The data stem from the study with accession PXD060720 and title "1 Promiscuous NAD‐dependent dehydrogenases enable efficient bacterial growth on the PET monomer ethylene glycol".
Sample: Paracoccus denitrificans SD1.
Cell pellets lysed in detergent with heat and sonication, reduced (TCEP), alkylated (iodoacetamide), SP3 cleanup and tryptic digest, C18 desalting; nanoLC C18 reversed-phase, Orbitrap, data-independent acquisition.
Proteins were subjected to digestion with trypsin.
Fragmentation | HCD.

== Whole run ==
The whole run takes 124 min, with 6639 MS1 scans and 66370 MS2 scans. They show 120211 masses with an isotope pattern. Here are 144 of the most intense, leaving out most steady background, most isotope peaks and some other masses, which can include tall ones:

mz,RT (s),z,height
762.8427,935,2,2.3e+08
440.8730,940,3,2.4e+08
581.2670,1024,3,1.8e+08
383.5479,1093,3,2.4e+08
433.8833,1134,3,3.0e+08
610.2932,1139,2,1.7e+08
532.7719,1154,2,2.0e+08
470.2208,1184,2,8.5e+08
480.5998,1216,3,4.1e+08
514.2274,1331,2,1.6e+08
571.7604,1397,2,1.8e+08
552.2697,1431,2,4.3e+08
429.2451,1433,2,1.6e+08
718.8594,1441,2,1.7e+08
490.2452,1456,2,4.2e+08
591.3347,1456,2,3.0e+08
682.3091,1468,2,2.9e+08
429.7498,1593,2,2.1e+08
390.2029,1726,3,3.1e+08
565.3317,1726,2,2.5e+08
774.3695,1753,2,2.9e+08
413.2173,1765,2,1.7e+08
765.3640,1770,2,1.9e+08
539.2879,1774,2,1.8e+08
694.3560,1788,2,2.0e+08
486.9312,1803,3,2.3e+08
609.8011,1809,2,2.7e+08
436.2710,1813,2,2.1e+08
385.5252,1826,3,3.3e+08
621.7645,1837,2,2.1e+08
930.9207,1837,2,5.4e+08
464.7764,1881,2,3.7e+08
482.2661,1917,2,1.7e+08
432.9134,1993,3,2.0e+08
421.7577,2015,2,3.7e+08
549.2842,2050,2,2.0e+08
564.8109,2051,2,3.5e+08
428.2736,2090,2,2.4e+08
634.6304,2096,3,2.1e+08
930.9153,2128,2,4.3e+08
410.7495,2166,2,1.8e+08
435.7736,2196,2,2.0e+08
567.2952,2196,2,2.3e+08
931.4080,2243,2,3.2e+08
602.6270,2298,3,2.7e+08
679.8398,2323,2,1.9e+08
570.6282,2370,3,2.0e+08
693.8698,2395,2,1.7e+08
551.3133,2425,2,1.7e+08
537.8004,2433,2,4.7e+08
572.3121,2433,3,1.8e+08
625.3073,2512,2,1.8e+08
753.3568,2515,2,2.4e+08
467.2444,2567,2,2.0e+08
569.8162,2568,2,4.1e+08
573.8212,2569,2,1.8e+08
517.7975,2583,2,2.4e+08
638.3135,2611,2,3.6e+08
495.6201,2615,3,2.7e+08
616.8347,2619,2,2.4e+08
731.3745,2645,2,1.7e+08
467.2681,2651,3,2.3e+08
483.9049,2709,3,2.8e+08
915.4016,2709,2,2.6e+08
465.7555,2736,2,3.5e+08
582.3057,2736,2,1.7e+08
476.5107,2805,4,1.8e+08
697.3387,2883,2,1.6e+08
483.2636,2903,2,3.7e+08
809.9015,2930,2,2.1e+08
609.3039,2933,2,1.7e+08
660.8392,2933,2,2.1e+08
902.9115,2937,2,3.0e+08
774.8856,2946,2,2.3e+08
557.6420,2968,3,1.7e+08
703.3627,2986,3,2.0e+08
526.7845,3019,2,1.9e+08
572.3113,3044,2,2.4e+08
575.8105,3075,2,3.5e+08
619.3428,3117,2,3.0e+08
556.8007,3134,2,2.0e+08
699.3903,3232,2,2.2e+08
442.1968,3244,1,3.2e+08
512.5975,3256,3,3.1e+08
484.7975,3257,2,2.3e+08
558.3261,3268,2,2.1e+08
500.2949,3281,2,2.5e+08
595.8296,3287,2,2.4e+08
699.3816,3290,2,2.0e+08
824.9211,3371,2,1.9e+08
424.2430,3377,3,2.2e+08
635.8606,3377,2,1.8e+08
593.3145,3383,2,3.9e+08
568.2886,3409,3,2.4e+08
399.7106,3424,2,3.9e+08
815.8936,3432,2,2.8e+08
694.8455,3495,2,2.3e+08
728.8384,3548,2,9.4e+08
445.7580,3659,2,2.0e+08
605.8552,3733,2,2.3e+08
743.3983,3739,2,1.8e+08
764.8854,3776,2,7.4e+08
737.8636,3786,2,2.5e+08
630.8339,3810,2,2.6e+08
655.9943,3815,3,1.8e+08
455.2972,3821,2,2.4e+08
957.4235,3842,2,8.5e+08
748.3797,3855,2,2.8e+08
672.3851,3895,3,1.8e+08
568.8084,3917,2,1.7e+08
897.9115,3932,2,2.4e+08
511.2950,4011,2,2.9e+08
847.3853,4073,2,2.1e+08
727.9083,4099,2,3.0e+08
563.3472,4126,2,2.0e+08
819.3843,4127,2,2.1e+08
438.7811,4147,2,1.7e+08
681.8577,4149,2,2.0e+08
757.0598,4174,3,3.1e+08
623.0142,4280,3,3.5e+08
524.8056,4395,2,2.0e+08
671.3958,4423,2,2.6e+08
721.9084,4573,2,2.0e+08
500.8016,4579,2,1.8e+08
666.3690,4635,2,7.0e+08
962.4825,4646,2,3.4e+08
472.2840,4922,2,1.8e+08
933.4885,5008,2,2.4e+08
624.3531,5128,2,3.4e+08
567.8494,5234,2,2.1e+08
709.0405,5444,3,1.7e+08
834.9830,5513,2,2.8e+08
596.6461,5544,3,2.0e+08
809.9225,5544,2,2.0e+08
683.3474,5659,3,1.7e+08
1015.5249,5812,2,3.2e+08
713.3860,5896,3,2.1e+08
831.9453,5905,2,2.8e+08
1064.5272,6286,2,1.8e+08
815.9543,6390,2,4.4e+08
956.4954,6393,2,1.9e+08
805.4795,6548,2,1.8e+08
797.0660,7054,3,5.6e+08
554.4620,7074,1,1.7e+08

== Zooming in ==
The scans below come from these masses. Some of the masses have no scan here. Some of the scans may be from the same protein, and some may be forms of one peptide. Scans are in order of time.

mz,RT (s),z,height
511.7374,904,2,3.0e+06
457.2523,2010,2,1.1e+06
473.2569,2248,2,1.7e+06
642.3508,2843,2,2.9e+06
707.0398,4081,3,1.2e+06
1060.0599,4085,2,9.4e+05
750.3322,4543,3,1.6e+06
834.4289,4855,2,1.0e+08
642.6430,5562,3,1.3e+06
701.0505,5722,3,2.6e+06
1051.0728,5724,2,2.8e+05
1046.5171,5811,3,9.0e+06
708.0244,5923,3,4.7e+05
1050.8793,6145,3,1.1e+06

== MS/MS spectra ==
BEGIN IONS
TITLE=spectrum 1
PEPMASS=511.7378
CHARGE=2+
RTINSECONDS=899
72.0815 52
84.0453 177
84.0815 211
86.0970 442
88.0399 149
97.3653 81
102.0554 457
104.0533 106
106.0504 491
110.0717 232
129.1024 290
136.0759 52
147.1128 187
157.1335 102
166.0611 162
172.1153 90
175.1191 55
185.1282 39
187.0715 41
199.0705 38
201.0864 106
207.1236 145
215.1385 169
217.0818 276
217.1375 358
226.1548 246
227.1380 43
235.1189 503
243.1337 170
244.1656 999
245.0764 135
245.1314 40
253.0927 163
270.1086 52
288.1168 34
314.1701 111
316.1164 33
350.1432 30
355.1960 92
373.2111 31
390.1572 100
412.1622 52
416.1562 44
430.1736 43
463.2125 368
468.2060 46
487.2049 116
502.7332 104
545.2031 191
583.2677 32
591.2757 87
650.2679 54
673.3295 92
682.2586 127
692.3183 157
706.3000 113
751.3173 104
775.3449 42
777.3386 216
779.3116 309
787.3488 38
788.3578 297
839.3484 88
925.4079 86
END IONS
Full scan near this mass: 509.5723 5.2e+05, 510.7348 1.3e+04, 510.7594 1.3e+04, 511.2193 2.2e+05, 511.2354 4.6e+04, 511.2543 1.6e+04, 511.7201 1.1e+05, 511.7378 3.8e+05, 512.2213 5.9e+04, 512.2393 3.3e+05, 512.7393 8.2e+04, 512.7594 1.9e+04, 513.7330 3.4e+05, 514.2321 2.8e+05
Annotated peaks: no assignments
Candidate peptides: no reliable match

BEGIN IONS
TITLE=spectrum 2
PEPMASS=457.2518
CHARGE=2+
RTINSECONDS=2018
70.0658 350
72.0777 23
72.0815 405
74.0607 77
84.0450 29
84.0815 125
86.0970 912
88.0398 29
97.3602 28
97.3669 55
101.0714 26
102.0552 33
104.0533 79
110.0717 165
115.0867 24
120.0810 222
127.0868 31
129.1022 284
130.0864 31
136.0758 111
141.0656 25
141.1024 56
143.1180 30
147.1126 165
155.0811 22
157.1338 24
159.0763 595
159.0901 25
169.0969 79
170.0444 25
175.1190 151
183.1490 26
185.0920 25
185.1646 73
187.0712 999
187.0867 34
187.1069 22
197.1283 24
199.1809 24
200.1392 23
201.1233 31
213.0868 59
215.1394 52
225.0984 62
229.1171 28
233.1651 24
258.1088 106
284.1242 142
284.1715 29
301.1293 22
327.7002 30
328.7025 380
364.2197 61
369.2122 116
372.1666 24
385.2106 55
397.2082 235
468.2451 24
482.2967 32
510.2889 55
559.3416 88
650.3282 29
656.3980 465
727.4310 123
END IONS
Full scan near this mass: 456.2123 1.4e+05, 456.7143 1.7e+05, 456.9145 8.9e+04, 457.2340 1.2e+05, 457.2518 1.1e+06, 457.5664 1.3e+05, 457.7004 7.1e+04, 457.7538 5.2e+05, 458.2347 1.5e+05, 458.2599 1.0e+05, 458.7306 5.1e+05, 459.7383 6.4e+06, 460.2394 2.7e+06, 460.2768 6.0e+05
Annotated peaks: 187.0712 b2 | 86.0970 immonium L/I | 159.0763 a2 | 656.3980 y6 | 328.7025 y6(2+) | 70.0658 immonium P | 129.1022 y1-H2O | 397.2082 internal PADI | 147.1126 y1 | 284.1242 internal PAD | 84.0815 immonium K-NH3 | 727.4310 y7 | 258.1088 b3 | 559.3416 y5 | 169.0969 internal AP | 364.2197 y7(2+) | 141.1024 internal AP-CO | 510.2889 internal PADII | 130.0864 y1-NH3 | 201.1233 internal DI-CO | 88.0398 a1 | 229.1171 internal DI
Candidate peptides:
1. DAAPADIIK (98%)

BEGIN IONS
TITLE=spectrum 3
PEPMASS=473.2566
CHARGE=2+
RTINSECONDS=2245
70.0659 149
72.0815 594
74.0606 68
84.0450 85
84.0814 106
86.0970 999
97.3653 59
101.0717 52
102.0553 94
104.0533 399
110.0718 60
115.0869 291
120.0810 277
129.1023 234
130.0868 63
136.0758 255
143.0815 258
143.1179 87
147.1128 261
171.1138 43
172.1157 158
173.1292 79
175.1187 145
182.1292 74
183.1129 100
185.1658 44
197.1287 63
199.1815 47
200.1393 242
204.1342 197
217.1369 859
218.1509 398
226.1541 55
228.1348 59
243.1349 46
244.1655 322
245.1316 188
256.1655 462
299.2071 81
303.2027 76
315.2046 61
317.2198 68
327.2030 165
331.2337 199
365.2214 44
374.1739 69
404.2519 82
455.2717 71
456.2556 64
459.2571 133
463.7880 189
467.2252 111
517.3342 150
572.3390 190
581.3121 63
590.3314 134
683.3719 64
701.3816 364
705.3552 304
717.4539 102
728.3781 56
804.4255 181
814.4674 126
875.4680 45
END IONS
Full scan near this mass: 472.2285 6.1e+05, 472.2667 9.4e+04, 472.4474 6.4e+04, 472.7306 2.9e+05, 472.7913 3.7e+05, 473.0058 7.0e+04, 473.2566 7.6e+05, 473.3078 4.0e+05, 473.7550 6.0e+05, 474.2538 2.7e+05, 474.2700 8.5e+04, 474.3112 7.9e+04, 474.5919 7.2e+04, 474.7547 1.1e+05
Annotated peaks: 86.0970 immonium L/I | 217.1369 a2 | 104.0533 immonium M | 701.3816 y7 | 244.1655 y2 | 147.1128 y1 | 129.1023 y1-H2O | 572.3390 y6 | 245.1316 b2 | 70.0659 immonium P | 459.2571 y5 | 814.4674 y8 | 84.0814 immonium K-NH3 | 102.0553 immonium E | 84.0450 immonium E-H2O | 374.1739 b3 | 683.3719 y7-H2O | 130.0868 y1-NH3 | 315.2046 y3 | 226.1541 y2-H2O
Candidate peptides:
1. MLELGSAPK (99%)

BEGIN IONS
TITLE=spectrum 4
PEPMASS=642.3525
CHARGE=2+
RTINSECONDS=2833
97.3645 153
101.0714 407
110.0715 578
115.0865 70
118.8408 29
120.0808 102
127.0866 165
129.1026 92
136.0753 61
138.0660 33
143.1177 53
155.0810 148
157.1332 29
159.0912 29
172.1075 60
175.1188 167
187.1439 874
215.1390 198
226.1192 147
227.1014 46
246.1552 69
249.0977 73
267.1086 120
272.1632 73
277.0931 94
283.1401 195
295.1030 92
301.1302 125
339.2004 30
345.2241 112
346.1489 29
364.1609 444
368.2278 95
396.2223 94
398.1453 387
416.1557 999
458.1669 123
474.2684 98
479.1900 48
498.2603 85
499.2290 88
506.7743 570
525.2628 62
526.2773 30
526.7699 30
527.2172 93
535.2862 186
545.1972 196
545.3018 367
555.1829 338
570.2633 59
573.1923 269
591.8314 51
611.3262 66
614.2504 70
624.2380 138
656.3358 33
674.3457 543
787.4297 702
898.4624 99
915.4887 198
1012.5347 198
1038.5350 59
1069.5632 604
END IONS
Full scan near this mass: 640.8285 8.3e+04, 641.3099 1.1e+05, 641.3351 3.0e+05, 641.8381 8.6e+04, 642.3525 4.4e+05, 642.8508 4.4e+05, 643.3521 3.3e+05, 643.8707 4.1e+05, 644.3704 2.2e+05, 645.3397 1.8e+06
Annotated peaks: 187.1439 a2 | 787.4297 y7 | 1069.5632 y10 | 506.7743 y9(2+) | 674.3457 y6 | 101.0714 immonium Q | 545.3018 y5 | 215.1390 b2 | 915.4887 y8 | 1012.5347 y9 | 283.1401 internal GPQ | 535.2862 y10(2+) | 175.1188 y1 | 127.0866 internal GP-CO | 155.0810 internal GP | 226.1192 internal PQ | 345.2241 y3 | 898.4624 y8-NH3 | 474.2684 y4 | 396.2223 internal LGPQ | 498.2603 y9-NH3(2+) | 272.1632 b3 | 246.1552 y2 | 1038.5350 b10 | 591.8314 y11(2+) | 656.3358 y6-H2O | 526.2773 y10-H2O(2+) | 339.2004 internal PQL | 526.7699 y10-NH3(2+)
Candidate peptides:
1. TLGPQLEAEVAR (99%)

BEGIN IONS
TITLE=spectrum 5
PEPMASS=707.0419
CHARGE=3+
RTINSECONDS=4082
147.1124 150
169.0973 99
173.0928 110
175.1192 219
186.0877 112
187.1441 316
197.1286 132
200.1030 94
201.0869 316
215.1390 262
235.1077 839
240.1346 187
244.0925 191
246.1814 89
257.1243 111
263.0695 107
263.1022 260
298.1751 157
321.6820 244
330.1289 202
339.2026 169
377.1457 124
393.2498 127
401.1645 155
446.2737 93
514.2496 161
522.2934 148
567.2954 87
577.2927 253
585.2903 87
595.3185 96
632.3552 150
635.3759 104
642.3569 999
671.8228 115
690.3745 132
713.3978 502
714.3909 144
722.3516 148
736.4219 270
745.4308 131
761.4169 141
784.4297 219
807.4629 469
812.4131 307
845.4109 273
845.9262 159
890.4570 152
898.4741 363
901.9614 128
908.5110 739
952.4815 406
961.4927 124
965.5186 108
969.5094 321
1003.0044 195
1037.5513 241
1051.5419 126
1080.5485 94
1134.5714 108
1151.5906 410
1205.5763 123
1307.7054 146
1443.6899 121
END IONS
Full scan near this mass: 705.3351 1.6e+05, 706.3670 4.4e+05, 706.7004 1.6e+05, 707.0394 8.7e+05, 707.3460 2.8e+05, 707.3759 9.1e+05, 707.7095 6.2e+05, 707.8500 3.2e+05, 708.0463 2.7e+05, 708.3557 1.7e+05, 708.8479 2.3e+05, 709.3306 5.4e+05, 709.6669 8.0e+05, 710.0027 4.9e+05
Annotated peaks: 642.3569 y6 | 713.3978 y7 | 952.4815 y10-NH3 | 898.4741 y9 | 969.5094 y10 | 201.0869 b2 | 812.4131 b8 | 321.6820 y6(2+) | 175.1192 y1 | 784.4297 y8 | 330.1289 b3 | 240.1346 internal PAA | 339.2026 internal VPAA | 514.2496 b5 | 401.1645 b4 | 1307.7054 y14 | 1051.5419 b11 | 257.1243 internal ANA | 173.0928 a2 | 585.2903 b6
Candidate peptides:
1. AEEALAQVPAAVANAAPVEAAR (99%)
Likely interfering peptide: DFNETATLEFVK, charge 2, m/z 707.35; its peaks: 147.1124 y1 | 246.1814 y2 | 263.1022 b2 | 377.1457 b3 | 393.2498 y3 | 522.2934 y4 | 635.3759 y5 | 736.4219 y6 | 807.4629 y7 | 908.5110 y8 | 1037.5513 y9 | 1151.5906 y10

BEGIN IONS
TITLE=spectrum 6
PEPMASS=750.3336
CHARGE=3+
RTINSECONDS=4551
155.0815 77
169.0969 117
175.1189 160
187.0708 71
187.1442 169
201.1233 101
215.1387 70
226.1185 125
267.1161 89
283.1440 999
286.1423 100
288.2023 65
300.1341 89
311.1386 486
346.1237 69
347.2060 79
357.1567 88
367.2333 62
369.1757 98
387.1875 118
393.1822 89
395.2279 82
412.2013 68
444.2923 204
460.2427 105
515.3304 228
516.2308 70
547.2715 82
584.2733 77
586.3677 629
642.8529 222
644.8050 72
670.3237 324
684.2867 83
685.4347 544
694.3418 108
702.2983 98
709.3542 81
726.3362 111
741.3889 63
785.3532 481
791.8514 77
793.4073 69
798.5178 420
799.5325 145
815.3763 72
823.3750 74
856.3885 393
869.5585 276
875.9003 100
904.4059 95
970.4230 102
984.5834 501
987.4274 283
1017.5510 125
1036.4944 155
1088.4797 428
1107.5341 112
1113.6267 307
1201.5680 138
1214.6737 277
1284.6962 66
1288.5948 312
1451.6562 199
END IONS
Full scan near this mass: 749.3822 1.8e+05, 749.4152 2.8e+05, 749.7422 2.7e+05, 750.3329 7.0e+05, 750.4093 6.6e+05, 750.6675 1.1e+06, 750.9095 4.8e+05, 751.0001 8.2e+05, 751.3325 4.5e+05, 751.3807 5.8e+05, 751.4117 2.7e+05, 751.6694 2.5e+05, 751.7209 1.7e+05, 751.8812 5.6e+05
Annotated peaks: no assignments
Candidate peptides: unidentified
A peptide near this m/z would explain some peaks: ADVTEDALVAAGVIR, charge 2, m/z 750.41; its peaks: 175.1189 y1 | 187.0708 b2 | 286.1423 b3 | 288.2023 y2 | 387.1875 b4 | 444.2923 y4 | 515.3304 y5 | 516.2308 b5 | 586.3677 y6 | 685.4347 y7 | 702.2983 b7 | 798.5178 y8 | 815.3763 b8 | 869.5585 y9 | 984.5834 y10 | 1113.6267 y11 | 1214.6737 y12

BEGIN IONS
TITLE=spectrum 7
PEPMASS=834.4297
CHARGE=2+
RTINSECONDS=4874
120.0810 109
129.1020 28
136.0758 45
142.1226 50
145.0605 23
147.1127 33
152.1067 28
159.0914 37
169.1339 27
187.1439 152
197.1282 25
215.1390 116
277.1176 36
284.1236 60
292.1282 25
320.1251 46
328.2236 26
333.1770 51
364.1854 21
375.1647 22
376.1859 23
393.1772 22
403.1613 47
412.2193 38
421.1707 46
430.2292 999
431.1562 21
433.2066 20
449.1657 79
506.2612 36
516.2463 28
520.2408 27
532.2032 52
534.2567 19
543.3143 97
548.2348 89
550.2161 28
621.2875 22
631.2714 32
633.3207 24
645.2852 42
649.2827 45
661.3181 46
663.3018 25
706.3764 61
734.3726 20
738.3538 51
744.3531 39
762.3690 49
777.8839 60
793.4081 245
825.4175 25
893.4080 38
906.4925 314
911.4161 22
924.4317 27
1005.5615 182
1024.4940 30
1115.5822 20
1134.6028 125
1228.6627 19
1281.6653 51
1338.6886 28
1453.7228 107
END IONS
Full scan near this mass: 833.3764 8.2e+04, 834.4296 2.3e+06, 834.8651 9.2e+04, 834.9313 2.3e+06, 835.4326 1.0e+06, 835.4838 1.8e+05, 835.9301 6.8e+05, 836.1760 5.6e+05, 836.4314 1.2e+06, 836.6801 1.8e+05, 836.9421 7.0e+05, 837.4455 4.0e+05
Annotated peaks: no assignments
Candidate peptides: no peptide assigned

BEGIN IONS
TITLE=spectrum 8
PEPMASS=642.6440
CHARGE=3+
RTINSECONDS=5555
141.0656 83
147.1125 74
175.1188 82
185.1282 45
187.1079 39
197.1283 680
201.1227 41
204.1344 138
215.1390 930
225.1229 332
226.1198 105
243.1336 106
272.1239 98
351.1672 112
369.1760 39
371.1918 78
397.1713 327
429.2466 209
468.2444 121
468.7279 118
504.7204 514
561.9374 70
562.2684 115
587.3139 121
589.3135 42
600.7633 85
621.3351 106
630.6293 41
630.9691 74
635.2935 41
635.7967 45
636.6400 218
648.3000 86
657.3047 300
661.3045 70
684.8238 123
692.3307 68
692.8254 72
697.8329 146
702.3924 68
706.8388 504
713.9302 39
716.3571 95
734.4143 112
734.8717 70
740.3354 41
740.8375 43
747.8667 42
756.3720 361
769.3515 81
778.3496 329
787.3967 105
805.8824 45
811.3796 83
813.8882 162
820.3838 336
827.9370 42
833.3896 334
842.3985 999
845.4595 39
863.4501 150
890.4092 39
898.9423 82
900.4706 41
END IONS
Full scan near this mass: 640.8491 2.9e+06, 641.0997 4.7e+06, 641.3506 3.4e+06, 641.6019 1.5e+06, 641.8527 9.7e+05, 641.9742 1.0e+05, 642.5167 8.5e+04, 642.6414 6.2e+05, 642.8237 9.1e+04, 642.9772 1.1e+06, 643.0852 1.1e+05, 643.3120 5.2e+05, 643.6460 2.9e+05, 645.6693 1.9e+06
Annotated peaks: no assignments
Candidate peptides: unknown

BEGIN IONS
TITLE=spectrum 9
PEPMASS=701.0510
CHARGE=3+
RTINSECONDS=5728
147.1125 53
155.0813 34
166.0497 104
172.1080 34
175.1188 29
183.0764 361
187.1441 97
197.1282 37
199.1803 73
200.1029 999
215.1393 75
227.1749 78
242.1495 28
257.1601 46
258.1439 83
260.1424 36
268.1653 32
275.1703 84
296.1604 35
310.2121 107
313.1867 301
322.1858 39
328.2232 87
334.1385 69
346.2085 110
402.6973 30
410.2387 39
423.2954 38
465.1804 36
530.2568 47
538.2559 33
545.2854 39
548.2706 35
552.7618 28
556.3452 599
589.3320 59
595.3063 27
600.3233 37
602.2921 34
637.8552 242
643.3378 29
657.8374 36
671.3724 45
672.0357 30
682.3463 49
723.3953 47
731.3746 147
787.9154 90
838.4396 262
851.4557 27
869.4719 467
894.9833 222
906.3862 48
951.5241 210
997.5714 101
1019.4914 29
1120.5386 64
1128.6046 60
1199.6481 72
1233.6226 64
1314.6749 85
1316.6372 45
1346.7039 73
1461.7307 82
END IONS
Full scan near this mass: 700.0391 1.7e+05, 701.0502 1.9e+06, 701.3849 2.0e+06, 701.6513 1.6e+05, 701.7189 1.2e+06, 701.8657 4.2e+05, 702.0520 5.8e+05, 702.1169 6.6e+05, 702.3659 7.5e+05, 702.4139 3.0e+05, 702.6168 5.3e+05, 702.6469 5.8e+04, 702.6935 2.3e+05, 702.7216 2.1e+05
Annotated peaks: 200.1029 b2 | 556.3452 y5 | 869.4719 y8 | 183.0764 b2-NH3 | 313.1867 b3 | 838.4396 y15(2+) | 894.9833 y16(2+) | 951.5241 y17(2+) | 731.3746 y13(2+) | 346.2085 y3 | 310.2121 internal LLT-H2O | 997.5714 y9 | 187.1441 internal LT-CO | 787.9154 y14(2+) | 328.2232 internal LLT | 1314.6749 y12 | 275.1703 y2 | 258.1439 y2-NH3 | 1461.7307 y13 | 227.1749 internal LL | 215.1393 internal LT | 199.1803 internal LL-CO | 1199.6481 y11 | 334.1385 internal FDA | 1128.6046 y10 | 147.1125 y1 | 257.1601 y2-H2O | 671.3724 y6 | 410.2387 internal PLAQ | 197.1282 internal LT-H2O | 600.3233 y11(2+) | 657.8374 y12(2+) | 260.1424 internal MK | 465.1804 internal FDAM | 296.1604 b3-NH3 | 172.1080 a2 | 242.1495 internal QL | 595.3063 internal PTDPLA | 851.4557 y8-H2O
Candidate peptides:
1. AQLLTIFDAMKPTDPLAQK (99%)

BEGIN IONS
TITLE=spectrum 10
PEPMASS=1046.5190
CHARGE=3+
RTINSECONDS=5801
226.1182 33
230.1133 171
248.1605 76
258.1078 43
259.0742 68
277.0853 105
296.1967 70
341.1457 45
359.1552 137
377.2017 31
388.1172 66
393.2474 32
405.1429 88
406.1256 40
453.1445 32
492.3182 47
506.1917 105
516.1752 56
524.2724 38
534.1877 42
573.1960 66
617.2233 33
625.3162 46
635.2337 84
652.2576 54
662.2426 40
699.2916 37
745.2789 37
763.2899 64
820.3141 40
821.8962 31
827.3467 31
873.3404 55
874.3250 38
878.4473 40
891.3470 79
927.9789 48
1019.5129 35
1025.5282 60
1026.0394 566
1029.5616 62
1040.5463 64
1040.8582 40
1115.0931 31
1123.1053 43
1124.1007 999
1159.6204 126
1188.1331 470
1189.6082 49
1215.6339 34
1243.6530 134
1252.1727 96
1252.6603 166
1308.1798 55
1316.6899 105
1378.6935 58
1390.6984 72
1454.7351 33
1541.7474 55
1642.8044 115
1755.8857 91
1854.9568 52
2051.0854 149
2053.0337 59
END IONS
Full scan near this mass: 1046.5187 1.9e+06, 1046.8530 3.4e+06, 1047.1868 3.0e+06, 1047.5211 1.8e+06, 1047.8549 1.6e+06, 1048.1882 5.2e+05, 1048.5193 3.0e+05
Annotated peaks: no assignments
Candidate peptides: no reliable match

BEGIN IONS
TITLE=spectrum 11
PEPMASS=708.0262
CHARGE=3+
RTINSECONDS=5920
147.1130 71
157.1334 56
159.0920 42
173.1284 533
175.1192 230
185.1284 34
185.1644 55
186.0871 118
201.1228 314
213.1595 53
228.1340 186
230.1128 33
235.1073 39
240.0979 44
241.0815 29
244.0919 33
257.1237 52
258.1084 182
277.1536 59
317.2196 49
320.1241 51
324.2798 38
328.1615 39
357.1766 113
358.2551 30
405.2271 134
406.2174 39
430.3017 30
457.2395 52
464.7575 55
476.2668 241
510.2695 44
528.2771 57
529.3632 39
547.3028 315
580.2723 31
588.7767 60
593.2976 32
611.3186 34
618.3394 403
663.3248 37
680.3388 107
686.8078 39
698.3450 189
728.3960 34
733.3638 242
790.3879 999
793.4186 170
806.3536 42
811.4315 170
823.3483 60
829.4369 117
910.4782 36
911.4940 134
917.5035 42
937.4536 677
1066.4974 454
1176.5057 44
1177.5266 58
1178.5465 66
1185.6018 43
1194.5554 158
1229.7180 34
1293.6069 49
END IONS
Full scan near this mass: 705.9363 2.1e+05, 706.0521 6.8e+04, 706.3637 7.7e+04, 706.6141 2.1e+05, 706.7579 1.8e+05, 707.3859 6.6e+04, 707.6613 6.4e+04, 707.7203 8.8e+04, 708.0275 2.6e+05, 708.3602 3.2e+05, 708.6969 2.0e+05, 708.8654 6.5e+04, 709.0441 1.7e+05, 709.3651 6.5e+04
Annotated peaks: 790.3879 y8 | 937.4536 y9 | 173.1284 a2 | 1066.4974 y10 | 618.3394 y6 | 547.3028 y5 | 201.1228 b2 | 733.3638 y7 | 476.2668 y4 | 175.1192 y1 | 698.3450 b8-H2O | 228.1340 internal VQ | 258.1084 internal QE | 811.4315 b9-H2O | 1194.5554 y11 | 405.2271 y3 | 186.0871 internal GQ | 829.4369 b9 | 357.1766 internal VQE | 588.7767 y11-H2O(2+) | 1177.5266 y11-NH3 | 528.2771 b6 | 185.1644 internal IV-CO | 213.1595 internal IV | 257.1237 internal AGQ | 457.2395 b5 | 320.1241 internal FGD | 510.2695 b6-H2O | 240.0979 internal QE-H2O | 1185.6018 b12 | 328.1615 internal AGQA | 230.1128 internal QE-CO | 244.0919 internal GDA
Candidate peptides:
1. TVAGQASTIVQEFGDAAAMVR (99%)

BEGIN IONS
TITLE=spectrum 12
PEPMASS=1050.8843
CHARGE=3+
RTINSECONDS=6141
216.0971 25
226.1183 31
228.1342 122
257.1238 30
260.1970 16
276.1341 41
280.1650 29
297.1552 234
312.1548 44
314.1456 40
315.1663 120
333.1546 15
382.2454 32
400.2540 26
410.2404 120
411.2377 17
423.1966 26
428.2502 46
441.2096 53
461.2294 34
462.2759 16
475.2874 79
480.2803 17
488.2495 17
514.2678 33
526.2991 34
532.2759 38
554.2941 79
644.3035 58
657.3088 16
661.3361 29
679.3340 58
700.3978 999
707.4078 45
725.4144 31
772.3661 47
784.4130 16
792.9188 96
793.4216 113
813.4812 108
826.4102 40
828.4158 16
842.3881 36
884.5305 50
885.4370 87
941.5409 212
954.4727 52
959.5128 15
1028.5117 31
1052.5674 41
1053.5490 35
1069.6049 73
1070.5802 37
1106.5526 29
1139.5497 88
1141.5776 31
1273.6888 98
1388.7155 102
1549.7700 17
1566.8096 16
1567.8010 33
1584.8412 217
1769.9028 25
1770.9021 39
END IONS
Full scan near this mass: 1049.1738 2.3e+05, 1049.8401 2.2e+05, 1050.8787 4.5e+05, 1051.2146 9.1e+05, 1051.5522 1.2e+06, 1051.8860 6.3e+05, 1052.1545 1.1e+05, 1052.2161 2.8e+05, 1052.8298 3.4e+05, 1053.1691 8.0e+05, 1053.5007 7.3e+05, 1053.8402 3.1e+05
Annotated peaks: 700.3978 y6 | 297.1552 b3-H2O | 1584.8412 y15 | 941.5409 y9 | 228.1342 b2 | 410.2404 b4-H2O | 315.1663 b3 | 793.4216 y15(2+) 13C | 813.4812 y7 | 1388.7155 y13 | 1273.6888 y12 | 792.9188 y15(2+) | 475.2874 y4 | 554.2941 internal PQSQI | 1069.6049 y10 | 644.3035 internal PVDGFQ | 441.2096 internal PQSQ | 428.2502 b4 | 707.4078 b7-H2O | 312.1548 internal PVD | 1052.5674 y10-NH3 | 276.1341 internal FQ | 314.1456 internal QGQ | 1770.9021 y17 13C | 532.2759 internal PTVYA | 526.2991 y10-H2O(2+) | 1567.8010 y15-NH3 | 725.4144 b7 | 226.1183 internal QP | 257.1238 internal QGA | 400.2540 a4 | 1769.9028 y17 | 216.0971 internal QS | 1549.7700 b14-NH3 | 784.4130 y15-NH3(2+) | 260.1970 y2 | 333.1546 internal FQG | 959.5128 b9
Candidate peptides:
1. VQSIPTVYAFFQGQPVDGFQGAIPQSQIK (99%)

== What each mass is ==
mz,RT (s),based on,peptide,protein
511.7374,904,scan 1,unlabelled,-
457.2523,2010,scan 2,DAAPADIIK,Thioredoxin domain (A1B4L7)
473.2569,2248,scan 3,MLELGSAPK,Thioredoxin domain (A1B4L7)
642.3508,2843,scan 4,TLGPQLEAEVAR,Thioredoxin domain (A1B4L7)
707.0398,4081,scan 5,AEEALAQVPAAVANAAPVEAAR,Thioredoxin domain (A1B4L7)
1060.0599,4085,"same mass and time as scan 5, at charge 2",AEEALAQVPAAVANAAPVEAAR,Thioredoxin domain (A1B4L7)
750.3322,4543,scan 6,unlabelled,-
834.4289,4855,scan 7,unlabelled,-
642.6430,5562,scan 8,unlabelled,-
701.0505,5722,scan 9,AQLLTIFDAMKPTDPLAQK,Thioredoxin domain (A1B4L7)
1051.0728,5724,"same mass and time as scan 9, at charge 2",AQLLTIFDAMKPTDPLAQK,Thioredoxin domain (A1B4L7)
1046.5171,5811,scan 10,unlabelled,-
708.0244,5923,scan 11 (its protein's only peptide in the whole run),TVAGQASTIVQEFGDAAAMVR,Uncharacterized protein (A1B0F5) (rests on one peptide)
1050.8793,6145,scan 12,VQSIPTVYAFFQGQPVDGFQGAIPQSQIK,Thioredoxin domain (A1B4L7)

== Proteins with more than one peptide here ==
- Scans 2, 3, 4, 5, 9 and 12: 6 peptides of Thioredoxin domain (Pden_2371, A1B4L7). These scans cover residues 1-18, 52-63, 87-115, 184-205 and 274-292 of its 303 residues.